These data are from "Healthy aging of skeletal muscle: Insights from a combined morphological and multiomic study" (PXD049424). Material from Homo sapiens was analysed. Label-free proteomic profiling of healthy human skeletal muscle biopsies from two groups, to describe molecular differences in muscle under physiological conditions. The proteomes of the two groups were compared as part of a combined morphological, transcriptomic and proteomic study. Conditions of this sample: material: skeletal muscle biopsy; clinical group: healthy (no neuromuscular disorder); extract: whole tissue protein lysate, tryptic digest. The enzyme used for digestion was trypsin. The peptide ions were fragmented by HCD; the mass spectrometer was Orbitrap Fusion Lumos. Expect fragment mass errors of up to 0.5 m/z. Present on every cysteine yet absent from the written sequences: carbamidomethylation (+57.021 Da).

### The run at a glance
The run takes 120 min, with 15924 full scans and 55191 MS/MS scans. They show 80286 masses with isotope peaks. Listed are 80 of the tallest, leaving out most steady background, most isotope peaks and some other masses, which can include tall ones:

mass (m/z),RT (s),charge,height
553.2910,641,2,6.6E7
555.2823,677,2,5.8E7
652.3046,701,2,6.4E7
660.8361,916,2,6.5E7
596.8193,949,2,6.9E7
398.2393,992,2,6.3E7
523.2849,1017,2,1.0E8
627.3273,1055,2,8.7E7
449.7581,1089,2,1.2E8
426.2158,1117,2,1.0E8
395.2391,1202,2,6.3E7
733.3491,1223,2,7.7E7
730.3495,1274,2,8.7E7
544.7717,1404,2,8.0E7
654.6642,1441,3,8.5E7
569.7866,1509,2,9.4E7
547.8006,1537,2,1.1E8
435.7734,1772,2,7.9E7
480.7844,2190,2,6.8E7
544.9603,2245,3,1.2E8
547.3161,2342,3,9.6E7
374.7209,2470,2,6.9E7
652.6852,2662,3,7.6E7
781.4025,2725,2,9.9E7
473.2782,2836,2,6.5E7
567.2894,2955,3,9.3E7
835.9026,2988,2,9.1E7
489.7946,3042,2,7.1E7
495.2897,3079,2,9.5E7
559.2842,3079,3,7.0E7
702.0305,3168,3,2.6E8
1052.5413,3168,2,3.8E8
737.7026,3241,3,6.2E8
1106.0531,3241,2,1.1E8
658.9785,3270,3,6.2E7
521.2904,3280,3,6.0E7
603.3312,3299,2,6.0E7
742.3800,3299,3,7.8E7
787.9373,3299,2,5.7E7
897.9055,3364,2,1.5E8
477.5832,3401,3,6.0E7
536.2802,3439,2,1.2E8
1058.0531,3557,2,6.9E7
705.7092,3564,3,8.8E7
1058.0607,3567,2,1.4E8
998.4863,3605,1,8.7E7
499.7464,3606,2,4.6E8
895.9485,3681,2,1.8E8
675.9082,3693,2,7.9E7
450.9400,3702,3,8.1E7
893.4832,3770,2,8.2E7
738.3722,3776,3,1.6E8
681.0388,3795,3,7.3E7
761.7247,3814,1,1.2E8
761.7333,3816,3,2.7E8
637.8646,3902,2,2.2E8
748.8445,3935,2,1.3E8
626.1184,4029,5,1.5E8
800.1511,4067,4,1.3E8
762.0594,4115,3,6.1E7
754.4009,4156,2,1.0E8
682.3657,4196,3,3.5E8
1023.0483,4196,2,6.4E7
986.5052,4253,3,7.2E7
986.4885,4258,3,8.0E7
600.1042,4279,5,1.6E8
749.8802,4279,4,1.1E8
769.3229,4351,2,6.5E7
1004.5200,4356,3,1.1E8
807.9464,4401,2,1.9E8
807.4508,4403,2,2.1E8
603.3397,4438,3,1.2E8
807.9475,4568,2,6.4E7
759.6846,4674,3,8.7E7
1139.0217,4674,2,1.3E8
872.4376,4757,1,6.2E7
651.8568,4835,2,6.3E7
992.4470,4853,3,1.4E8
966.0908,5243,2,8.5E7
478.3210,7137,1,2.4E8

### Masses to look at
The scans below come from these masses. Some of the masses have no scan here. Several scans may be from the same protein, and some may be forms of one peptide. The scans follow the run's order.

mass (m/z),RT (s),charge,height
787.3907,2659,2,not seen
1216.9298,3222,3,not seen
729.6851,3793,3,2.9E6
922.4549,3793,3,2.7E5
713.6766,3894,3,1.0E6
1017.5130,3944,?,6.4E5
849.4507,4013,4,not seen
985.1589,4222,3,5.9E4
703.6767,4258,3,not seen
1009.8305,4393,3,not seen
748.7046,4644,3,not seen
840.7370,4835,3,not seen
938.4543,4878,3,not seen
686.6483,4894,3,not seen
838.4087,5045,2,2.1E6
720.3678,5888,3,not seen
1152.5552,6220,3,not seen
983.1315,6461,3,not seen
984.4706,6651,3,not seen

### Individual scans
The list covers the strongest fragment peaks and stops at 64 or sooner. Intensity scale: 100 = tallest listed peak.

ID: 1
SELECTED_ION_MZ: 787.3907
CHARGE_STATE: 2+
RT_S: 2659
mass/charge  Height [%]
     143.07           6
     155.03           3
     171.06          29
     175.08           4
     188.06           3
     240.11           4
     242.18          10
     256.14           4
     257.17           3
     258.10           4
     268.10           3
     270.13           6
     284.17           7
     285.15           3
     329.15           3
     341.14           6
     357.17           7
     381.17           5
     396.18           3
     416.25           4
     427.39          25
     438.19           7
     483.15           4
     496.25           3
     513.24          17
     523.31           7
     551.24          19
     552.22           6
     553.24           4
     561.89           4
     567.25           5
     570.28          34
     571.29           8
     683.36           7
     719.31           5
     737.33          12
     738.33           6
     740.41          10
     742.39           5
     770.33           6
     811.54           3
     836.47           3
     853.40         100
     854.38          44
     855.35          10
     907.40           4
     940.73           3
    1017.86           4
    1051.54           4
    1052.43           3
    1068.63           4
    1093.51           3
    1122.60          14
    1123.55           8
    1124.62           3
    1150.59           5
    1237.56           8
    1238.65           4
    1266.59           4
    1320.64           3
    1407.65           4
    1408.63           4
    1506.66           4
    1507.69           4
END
Fragment ions: none made
Top candidate: unassigned

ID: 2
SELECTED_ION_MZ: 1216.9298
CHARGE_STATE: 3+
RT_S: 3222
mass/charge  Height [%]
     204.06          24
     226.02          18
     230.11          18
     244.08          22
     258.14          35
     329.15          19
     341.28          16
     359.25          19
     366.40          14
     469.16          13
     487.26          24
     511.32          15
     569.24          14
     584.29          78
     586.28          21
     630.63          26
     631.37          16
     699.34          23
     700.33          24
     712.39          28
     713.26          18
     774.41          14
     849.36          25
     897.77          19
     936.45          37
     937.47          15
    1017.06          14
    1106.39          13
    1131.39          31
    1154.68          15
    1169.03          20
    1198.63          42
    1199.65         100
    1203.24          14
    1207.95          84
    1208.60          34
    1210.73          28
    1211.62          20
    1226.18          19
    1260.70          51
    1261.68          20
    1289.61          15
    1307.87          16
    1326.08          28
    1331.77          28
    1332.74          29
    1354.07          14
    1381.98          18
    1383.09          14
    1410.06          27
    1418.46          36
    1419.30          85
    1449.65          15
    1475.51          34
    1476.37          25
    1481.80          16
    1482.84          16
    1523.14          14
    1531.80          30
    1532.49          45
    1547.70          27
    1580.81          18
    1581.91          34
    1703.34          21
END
Fragment ions:
230.11 a2+
244.08 y2+ or y5++
258.14 b2+
359.25 b3+
487.26 y5+ or b4+
569.24 b5-NH3+
584.29 y6+
586.28 b5+
699.34 b6+
712.39 y7+
774.41 y15++
849.36 y8+
897.77 y17++
936.45 y9+
937.47 y9+ iso1
1169.03 y22++
1210.73 precursor-H2O+++
1226.18 y23++
1260.70 y12+
1261.68 y12+ iso1
1326.08 y25++
1331.77 y13+
1418.46 y27++
1475.51 y28++
1531.80 y29++
1547.70 y15+
Top candidate: AWTQVLLGQAEDKAEVDMDTDAPQVSHKPGGEPK isolated at M+1
Confidence: 0.80
Also possible: AWTQVLLGQ(deam)AEDKAEVDMDTDAPQVSHKPGGEPK, 0.05
The extra dalton could be deamidation or an isotope peak.

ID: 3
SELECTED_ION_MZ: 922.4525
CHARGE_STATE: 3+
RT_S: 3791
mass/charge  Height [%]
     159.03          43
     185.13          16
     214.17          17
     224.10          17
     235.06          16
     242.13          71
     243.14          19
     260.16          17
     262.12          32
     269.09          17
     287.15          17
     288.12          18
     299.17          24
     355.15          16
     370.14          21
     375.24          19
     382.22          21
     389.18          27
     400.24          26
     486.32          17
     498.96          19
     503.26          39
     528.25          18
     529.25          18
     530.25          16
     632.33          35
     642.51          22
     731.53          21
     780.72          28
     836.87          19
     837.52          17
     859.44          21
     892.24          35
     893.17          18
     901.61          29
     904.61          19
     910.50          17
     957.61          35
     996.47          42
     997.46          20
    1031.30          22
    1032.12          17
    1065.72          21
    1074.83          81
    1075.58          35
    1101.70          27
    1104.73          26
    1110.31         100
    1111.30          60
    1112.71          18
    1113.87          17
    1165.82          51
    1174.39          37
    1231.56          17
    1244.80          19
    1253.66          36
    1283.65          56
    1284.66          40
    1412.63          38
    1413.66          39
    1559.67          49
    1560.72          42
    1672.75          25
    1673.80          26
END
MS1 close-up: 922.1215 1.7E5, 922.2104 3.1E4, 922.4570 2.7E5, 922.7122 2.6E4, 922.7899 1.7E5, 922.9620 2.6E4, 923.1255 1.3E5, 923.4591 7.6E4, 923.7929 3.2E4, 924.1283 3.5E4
Fragment ions:
159.03 b2+
242.13 b3-H2O+
260.16 b3+
262.12 y2+
299.17 b4-H2O+
375.24 y3+
400.24 b5-H2O+
486.32 y4-NH3+
498.96 y8++
503.26 y4+
528.25 b6-H2O+
529.25 b6-NH3+
632.33 y5+
642.51 y11++
780.72 y13++
836.87 y14++
859.44 y7+
957.61 y16++
996.47 y8+
997.46 y8+ iso1
1031.30 y17++
1065.72 y18-H2O++
1074.83 y18++
1110.31 y19++
1174.39 y20++
1283.65 y11+
1284.66 y11+ iso1
1412.63 y12+
1413.66 y12+ iso1
1559.67 y13+
1560.72 y13+ iso1
1672.75 y14+
1673.80 y14+ iso1
Top candidate: GTTGTQASFLQLFEGDDHKVEQLDK isolated at M+1
Confidence: 0.65
Also possible: GTTGTQASFLQ(deam)LFEGDDHKVEQLDK, 0.15; GTTGTQ(deam)ASFLQLFEGDDHKVEQLDK, 0.05; another sequence or form, 0.15

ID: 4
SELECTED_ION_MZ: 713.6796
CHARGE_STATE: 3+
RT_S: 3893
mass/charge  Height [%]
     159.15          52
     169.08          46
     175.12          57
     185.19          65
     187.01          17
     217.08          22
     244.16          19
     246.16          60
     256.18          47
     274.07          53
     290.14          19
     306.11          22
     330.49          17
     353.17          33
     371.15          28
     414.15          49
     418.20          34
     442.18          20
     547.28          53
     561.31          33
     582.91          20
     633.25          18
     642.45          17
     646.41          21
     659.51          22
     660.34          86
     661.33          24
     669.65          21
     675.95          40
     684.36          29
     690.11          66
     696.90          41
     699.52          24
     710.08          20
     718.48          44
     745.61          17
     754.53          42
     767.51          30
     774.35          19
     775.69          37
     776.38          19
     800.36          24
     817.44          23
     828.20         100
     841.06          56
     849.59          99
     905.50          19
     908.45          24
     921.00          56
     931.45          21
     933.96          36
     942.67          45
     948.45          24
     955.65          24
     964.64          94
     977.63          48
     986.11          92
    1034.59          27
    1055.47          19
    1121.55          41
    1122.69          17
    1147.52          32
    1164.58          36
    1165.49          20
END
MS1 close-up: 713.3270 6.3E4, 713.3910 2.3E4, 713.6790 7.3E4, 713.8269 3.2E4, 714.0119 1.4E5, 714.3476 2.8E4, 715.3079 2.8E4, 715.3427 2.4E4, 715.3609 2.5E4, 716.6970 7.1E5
Fragment ions:
159.15 imm W
169.08 b2+
175.12 y1+
256.18 b3+
290.14 y2+
418.20 y3+
442.18 b4+
547.28 y4+
582.91 y9++
642.45 y5-H2O+
660.34 y5+
661.33 y5+ iso1
690.11 y17+++
718.48 y12++
775.69 y13++
800.36 y6-NH3+
817.44 y6+
849.59 y14++
931.45 y7-NH3+
942.67 y15++
948.45 y7+
986.11 y16++
1034.59 y17++
1164.58 y9+
1165.49 y9+ iso1
Top candidate: APSWFDTGLSEMR(cit)LEKDR
Confidence: 0.90

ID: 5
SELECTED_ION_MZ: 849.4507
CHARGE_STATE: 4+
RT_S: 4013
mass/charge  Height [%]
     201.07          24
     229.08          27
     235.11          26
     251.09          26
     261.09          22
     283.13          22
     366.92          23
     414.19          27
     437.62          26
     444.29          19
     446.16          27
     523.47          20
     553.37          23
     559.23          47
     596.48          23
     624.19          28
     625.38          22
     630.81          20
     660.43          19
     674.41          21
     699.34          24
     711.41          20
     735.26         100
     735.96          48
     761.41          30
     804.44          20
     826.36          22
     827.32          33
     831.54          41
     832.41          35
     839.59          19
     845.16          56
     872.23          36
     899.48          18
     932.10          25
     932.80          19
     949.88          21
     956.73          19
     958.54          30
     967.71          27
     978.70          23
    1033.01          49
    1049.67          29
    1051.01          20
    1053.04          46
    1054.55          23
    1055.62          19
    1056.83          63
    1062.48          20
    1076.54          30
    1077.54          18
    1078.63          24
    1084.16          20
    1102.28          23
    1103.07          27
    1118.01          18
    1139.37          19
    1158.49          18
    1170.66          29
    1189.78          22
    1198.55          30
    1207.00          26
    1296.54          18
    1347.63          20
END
Fragment ions:
414.19 b4+
553.37 y4+
596.48 b12++
624.19 y5+
630.81 y11++
674.41 y12++
699.34 b7+
735.26 y20+++
735.96 b22+++
761.41 y6+
826.36 b16++
872.23 y16++
932.10 b18++
958.54 b19-H2O++
967.71 b19++
1054.55 b11+
1055.62 b11+ iso1
1076.54 y9+
1077.54 y9+ iso1
1102.28 y20++
1103.07 b22++
1170.66 y21++
1189.78 y10+
1347.63 y12+
Top candidate: KVADALTNAVAHVDDMPNALSALSDLHAHKLR isolated at M+1
Confidence: 0.90

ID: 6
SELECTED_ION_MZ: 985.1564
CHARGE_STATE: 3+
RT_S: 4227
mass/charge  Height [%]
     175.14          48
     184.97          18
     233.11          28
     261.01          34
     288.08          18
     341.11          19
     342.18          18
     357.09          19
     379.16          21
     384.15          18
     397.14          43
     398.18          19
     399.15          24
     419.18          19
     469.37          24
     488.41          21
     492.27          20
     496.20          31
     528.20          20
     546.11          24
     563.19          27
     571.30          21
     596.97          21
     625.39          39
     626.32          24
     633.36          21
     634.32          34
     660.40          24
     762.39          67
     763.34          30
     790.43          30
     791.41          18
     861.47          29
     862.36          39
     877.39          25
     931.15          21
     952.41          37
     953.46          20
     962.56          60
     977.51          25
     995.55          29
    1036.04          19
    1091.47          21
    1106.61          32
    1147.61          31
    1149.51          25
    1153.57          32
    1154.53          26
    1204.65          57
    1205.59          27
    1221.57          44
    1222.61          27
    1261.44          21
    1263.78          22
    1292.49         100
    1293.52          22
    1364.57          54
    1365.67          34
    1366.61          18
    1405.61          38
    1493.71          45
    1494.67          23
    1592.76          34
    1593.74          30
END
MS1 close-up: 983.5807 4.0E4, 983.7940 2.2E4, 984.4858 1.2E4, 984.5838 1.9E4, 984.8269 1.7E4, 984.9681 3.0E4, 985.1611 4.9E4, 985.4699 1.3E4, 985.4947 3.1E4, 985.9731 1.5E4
Fragment ions:
175.14 y1+
233.11 b2-H2O+
288.08 y2+
379.16 b3+
492.27 b4+
563.19 b5+
634.32 y5+
660.40 b6-NH3+
762.39 y6+
763.34 y6+ iso1
790.43 b7+
791.41 b7+ iso1
861.47 y7+
877.39 b8+
962.56 y8+
1147.61 y10+
1204.65 y11+
1205.59 y11+ iso1
1364.57 y12+
1365.67 y12+ iso1
1493.71 y13+
1494.67 y13+ iso1
1592.76 y14+
1593.74 y14+ iso1
Top candidate: SYQLANISSPSLVVECGGQTVQSCVIR isolated at M+1
Confidence: 0.85
Also possible: another sequence or form, 0.15

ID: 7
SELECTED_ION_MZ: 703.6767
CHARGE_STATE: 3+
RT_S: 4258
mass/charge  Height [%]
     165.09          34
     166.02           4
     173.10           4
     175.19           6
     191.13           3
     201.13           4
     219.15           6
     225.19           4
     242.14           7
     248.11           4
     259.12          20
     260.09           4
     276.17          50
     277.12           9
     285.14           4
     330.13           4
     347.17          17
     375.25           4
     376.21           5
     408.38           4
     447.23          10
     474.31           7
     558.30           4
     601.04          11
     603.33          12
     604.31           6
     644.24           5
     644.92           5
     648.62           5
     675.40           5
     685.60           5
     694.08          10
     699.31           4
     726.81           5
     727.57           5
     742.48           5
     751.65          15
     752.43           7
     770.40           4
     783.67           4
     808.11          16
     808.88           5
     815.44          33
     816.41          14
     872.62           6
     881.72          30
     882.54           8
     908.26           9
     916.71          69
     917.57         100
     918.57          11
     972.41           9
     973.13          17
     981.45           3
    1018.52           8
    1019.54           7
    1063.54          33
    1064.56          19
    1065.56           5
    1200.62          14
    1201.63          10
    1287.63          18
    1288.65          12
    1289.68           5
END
Fragment ions: none made
Top candidate: no peptide assigned

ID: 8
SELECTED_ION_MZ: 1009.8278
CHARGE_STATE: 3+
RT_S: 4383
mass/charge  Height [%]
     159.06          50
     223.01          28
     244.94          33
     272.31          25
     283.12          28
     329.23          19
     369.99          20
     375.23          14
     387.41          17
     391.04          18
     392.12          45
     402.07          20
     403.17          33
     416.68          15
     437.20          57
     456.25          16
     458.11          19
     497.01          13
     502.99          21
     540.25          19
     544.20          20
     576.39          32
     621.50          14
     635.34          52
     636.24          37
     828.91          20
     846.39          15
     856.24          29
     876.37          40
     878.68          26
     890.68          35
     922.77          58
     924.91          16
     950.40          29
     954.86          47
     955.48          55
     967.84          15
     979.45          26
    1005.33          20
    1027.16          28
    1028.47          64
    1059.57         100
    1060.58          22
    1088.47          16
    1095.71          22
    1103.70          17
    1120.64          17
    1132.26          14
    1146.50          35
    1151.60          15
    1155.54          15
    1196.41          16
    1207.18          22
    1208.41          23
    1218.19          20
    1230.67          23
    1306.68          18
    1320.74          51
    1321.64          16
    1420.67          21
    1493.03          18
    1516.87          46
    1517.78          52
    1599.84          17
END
Fragment ions:
159.06 imm W
223.01 a2+
375.23 y3+
437.20 b3+
635.34 y5+
876.37 y7+
954.86 y16++ or b17++
979.45 a9+
1059.57 y18++
1120.64 y9+ or b10+
1196.41 y21++
1230.67 y22-H2O++
1320.74 y11+
1321.64 y11+ iso1
1516.87 y13+
1517.78 y13+ iso1
Top candidate: SYWLSTTAPLPM(ox)M(ox)PVAEDEIKPYISR
Confidence: 0.15
Also possible: SYWLSTTAPLP(ox)M(ox)MPVAEDEIKPYISR, 0.10; SYWLSTTAPLP(ox)MM(ox)PVAEDEIKPYISR, 0.10; another sequence or form, 0.65
These differ only in where the modification sits.

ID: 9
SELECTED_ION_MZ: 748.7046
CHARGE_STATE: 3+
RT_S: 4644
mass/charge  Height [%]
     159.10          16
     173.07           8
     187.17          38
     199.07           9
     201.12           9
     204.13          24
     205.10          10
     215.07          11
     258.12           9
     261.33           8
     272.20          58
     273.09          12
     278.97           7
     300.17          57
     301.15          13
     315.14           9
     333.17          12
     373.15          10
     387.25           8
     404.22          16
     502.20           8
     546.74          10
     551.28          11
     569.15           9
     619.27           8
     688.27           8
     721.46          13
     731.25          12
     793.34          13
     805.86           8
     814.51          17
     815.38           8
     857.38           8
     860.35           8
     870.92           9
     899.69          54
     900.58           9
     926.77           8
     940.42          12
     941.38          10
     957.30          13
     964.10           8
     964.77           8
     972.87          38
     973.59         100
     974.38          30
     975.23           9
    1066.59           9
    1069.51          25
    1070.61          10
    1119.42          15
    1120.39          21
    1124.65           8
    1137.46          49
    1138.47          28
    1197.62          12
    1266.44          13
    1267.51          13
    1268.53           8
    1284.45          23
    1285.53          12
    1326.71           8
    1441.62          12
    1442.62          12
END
Fragment ions:
159.10 imm W
187.17 y2-NH3+
204.13 y2+
272.20 a2+
300.17 b2+
315.14 y3-H2O+
333.17 y3+
387.25 y4-NH3+
404.22 y4+
551.28 y5+
721.46 y12++
793.34 y7+
814.51 y14++
870.92 y15++
899.69 y16++
940.42 y8+
964.10 y17-H2O++
972.87 y17++
1069.51 y9+
1070.61 y9+ iso1
1197.62 y10+
1326.71 y11+
1441.62 y12+
1442.62 y12+ iso1
Top candidate: LWFGLSVDEKEFNQFAEGK
Confidence: 0.99

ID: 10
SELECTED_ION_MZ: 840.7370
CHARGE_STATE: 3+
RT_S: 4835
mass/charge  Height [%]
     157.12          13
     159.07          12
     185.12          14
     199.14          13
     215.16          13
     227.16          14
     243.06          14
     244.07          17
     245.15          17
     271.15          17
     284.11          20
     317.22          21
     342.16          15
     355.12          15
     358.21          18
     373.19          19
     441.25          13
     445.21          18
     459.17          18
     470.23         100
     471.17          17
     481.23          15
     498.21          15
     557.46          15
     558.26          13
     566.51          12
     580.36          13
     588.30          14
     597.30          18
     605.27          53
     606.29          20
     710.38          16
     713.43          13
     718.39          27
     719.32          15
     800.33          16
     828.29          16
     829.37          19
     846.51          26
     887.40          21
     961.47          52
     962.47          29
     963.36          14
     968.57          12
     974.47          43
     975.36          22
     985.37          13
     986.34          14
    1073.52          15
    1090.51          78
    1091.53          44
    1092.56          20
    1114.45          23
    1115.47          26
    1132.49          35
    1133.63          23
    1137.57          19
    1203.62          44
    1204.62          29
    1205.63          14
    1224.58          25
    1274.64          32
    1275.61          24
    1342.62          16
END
Fragment ions:
284.11 b2-NH3+
317.22 y3+
445.21 y4+
481.23 y8++
588.30 y5-NH3+
605.27 y5+
606.29 y5+ iso1
718.39 y6+
719.32 y6+ iso1
846.51 y7+
961.47 y8+
962.47 y8+ iso1
985.37 b9-H2O+
1073.52 y9-NH3+
1090.51 y9+
1091.53 y9+ iso1
1114.45 b10-H2O+
1115.47 b10-NH3+
1132.49 b10+
1133.63 b10+ iso1
1203.62 y10+
1204.62 y10+ iso1
1274.64 y11+
1275.61 y11+ iso1
Top candidate: WNTDNTLGTEIAIEDQICQGLK isolated at M+1
Confidence: 0.45
Also possible: WNTDN(deam)TLGTEIAIEDQICQGLK, 0.25; another sequence or form, 0.30

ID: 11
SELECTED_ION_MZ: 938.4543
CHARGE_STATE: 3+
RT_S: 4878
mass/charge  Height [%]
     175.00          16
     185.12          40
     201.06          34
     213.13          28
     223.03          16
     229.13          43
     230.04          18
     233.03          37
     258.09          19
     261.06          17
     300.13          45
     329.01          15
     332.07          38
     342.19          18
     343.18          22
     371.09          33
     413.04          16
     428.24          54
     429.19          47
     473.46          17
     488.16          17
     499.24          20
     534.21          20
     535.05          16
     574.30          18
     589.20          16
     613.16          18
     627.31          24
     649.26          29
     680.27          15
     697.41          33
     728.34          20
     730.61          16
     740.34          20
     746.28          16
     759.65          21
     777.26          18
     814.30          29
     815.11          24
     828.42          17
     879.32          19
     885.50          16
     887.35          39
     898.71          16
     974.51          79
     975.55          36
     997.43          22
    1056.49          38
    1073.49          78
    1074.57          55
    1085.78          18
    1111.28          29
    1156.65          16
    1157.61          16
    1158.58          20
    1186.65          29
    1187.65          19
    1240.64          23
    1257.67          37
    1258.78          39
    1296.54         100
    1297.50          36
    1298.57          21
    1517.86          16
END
Fragment ions:
201.06 a2+
229.13 b2+
258.09 y2-NH3+
300.13 b3+
343.18 a4+
371.09 b4+
574.30 y15+++
589.20 a6+
627.31 y5+
649.26 b12++
697.41 b13++
728.34 b7-NH3+
740.34 y6+
759.65 y13++
814.30 b15++
887.35 y7+
974.51 y8+
975.55 y8+ iso1
1056.49 y9-NH3+
1073.49 y9+
1074.57 y9+ iso1
1156.65 y20++
1186.65 y10+
1187.65 y10+ iso1
1240.64 y11-NH3+
1257.67 y11+
1296.54 b12+
1297.50 b12+ iso1
1517.86 y13+
Top candidate: DLAAMDKDSFSDPYAIVSFLHQSQK
Confidence: 0.99

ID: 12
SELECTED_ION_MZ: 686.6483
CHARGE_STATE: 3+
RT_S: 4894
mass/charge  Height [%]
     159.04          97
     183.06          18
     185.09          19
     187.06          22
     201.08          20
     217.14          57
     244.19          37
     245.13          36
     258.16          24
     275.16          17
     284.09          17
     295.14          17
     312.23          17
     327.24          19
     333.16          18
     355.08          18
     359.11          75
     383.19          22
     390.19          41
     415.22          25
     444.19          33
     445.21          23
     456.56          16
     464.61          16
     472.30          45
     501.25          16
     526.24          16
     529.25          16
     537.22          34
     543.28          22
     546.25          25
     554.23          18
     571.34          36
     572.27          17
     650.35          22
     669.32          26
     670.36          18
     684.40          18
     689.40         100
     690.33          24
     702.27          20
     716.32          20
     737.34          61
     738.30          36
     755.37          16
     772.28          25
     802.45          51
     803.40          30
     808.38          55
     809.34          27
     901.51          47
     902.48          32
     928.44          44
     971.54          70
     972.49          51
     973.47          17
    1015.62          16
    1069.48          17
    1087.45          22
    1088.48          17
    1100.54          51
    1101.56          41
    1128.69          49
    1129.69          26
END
Fragment ions:
159.04 imm W
183.06 b2-NH3+
333.16 y2+
383.19 b4-NH3+
390.19 y3+
529.25 b5+
537.22 y4+
650.35 y5+
737.34 y6+
738.30 y6+ iso1
772.28 b8+
808.38 y7+
809.34 y7+ iso1
971.54 y8+
972.49 y8+ iso1
1087.45 b10+
1088.48 b10+ iso1
1100.54 y9+
1101.56 y9+ iso1
Top candidate: QAEAEGEGWEYASLFGWK
Confidence: 0.99

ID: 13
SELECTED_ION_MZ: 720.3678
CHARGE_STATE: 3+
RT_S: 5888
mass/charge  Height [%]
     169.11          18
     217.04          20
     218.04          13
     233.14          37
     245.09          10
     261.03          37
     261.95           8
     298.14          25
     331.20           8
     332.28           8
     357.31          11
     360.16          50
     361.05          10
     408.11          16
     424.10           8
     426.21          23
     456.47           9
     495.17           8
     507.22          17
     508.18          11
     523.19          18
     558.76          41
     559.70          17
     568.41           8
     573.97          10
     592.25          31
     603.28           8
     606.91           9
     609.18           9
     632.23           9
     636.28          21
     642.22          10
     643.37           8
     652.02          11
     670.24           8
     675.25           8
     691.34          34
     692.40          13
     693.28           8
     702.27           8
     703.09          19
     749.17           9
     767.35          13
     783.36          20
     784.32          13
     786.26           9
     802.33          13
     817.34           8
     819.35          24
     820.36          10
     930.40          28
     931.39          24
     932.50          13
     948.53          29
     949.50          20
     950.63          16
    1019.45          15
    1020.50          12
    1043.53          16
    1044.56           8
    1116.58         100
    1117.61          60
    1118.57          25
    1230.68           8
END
Fragment ions:
233.14 a2+
261.03 b2+
331.20 y3+
408.11 b3+
558.76 y10++
592.25 y5+
691.34 y6+
692.40 y6+ iso1
767.35 b6+
802.33 y7-NH3+
819.35 y7+
820.36 y7+ iso1
930.40 b7+
948.53 y8+
949.50 y8+ iso1
1019.45 y9+
1020.50 y9+ iso1
1043.53 b8+
1044.56 b8+ iso1
1116.58 y10+
1117.61 y10+ iso1
Top candidate: FIFPFDYLPAEQVCTIAK
Confidence: 0.99

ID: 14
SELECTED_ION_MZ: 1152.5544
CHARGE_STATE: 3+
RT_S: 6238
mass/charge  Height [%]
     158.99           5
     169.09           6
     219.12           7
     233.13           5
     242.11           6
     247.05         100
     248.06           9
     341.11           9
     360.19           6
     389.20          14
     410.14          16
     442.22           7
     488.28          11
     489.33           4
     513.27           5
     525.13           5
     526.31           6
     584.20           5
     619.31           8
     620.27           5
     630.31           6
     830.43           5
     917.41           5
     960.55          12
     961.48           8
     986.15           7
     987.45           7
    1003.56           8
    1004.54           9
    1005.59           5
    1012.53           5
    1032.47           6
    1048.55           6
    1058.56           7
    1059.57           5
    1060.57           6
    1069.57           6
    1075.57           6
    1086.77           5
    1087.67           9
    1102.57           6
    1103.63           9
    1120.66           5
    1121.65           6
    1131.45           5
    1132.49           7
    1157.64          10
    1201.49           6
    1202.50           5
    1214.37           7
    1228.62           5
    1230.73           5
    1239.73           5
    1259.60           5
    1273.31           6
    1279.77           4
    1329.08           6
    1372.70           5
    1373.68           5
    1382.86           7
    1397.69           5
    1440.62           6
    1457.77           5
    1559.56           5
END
Fragment ions: none made
Top candidate: no reliable match

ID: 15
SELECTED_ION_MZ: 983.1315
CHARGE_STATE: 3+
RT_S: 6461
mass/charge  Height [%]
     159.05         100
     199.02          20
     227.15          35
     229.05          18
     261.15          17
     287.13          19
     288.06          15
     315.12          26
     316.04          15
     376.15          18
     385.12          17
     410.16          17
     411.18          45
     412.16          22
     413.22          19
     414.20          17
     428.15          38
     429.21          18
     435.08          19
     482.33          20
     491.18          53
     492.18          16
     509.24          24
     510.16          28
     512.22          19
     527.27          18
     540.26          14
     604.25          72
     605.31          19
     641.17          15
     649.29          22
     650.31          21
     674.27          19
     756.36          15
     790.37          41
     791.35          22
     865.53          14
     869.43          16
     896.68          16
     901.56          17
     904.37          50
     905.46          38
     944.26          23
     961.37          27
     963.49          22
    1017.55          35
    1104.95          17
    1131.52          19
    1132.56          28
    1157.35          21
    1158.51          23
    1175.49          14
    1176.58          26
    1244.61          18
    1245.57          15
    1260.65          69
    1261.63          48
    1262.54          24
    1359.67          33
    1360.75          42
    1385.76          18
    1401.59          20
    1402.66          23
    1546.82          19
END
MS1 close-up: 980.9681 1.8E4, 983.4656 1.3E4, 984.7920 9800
Fragment ions:
159.05 imm W
261.15 y2+
287.13 a2+
315.12 b2+
376.15 y3+
410.16 b3-H2O+
411.18 b3-NH3+
428.15 b3+
491.18 y4+
492.18 y4+ iso1
509.24 b4-H2O+ or y9++
510.16 b4-NH3+
527.27 b4+
604.25 y5+
605.31 y5+ iso1
674.27 b5+
790.37 y7+
791.35 y7+ iso1
904.37 y8+
961.37 b8+
1017.55 y9+
1132.56 y10+
1158.51 b10-NH3+
1175.49 b10+
1244.61 a11+ or y11-NH3+
1260.65 y22++
1360.75 y12+
1401.59 b12+
1546.82 y13+
Top candidate: QWIVFDGDVDPEWVEN(deam)LNSVLDDNK
Confidence: 0.50
Also possible: QWIVFDGDVDPEWVENLNSVLDDNK isolated at M+1, 0.40; QWIVFDGDVDPEWVENLN(deam)SVLDDNK, 0.05

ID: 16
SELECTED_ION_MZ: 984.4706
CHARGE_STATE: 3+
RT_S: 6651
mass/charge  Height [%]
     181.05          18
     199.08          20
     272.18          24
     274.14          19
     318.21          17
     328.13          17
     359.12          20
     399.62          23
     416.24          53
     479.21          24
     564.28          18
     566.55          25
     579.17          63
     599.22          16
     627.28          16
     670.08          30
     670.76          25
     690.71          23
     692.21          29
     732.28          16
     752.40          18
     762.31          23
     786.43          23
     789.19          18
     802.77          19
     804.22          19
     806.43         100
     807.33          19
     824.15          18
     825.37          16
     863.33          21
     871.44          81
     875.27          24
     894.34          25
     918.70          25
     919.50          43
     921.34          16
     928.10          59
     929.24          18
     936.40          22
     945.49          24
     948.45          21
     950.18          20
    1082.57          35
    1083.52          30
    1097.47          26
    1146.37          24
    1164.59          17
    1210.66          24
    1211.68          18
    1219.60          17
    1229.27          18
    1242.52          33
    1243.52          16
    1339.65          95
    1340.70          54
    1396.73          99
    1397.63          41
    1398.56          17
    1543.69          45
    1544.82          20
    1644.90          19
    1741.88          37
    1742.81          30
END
Fragment ions:
272.18 y2+
274.14 b3+
359.12 y3+
416.24 y4+
579.17 y5+
599.22 b6-H2O+
762.31 b7-H2O+
806.43 y7+
807.33 y7+ iso1
871.44 y15++
919.50 y8+
928.10 y16++
1082.57 y9+
1083.52 y9+ iso1
1097.47 b10+
1210.66 b11+
1211.68 b11+ iso1
1242.52 y10+
1243.52 y10+ iso1
1339.65 y11+
1396.73 y12+
1397.63 y12+ iso1
1543.69 y13+
1544.82 y13+ iso1
1644.90 y14+
1741.88 y15+
1742.81 y15+ iso1
Top candidate: ASDLDDYLGFLPTFGPCYINLYGSPR
Confidence: 0.99

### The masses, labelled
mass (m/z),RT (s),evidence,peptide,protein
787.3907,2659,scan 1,no label,-
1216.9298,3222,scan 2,AWTQVLLGQAEDKAEVDMDTDAPQVSHKPGGEPK isolated at M+1 (uncertain),DYNC1H1
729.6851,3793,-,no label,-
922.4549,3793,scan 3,GTTGTQASFLQLFEGDDHKVEQLDK isolated at M+1 (modification uncertain),ADSL
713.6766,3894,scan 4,APSWFDTGLSEMR(cit)LEKDR,CRYAB
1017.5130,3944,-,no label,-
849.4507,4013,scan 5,KVADALTNAVAHVDDMPNALSALSDLHAHKLR isolated at M+1,HBA1 (or a close relative)
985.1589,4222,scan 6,SYQLANISSPSLVVECGGQTVQSCVIR isolated at M+1,DYSF
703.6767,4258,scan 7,no label,-
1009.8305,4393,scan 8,SYWLSTTAPLPM(ox)M(ox)PVAEDEIKPYISR (only a guess),"COL4A2, if the peptide is right"
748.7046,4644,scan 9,LWFGLSVDEKEFNQFAEGK,DYSF
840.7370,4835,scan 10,WNTDNTLGTEIAIEDQICQGLK isolated at M+1 (only a guess),"VDAC2, if the peptide is right"
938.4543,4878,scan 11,DLAAMDKDSFSDPYAIVSFLHQSQK,DYSF
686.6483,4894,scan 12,QAEAEGEGWEYASLFGWK,DYSF
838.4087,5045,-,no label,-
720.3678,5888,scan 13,FIFPFDYLPAEQVCTIAK,DYSF
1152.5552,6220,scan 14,no label,-
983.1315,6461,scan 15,QWIVFDGDVDPEWVEN(deam)LNSVLDDNK (modification uncertain),DYNC1H1
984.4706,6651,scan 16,ASDLDDYLGFLPTFGPCYINLYGSPR,DYSF

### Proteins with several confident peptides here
- Scans 2 and 15: 2 peptides of Cytoplasmic dynein 1 heavy chain 1 (DYNC1H1, Q14204). These scans cover residues 921-954 and 2299-2323 of its 4646 residues.
- Scans 6, 9, 11, 12, 13 and 16: 6 peptides of Dysferlin (DYSF, O75923). These scans cover residues 505-530, 856-874, 1061-1078, 1163-1187, 1346-1372 and 1871-1888 of its 2080 residues.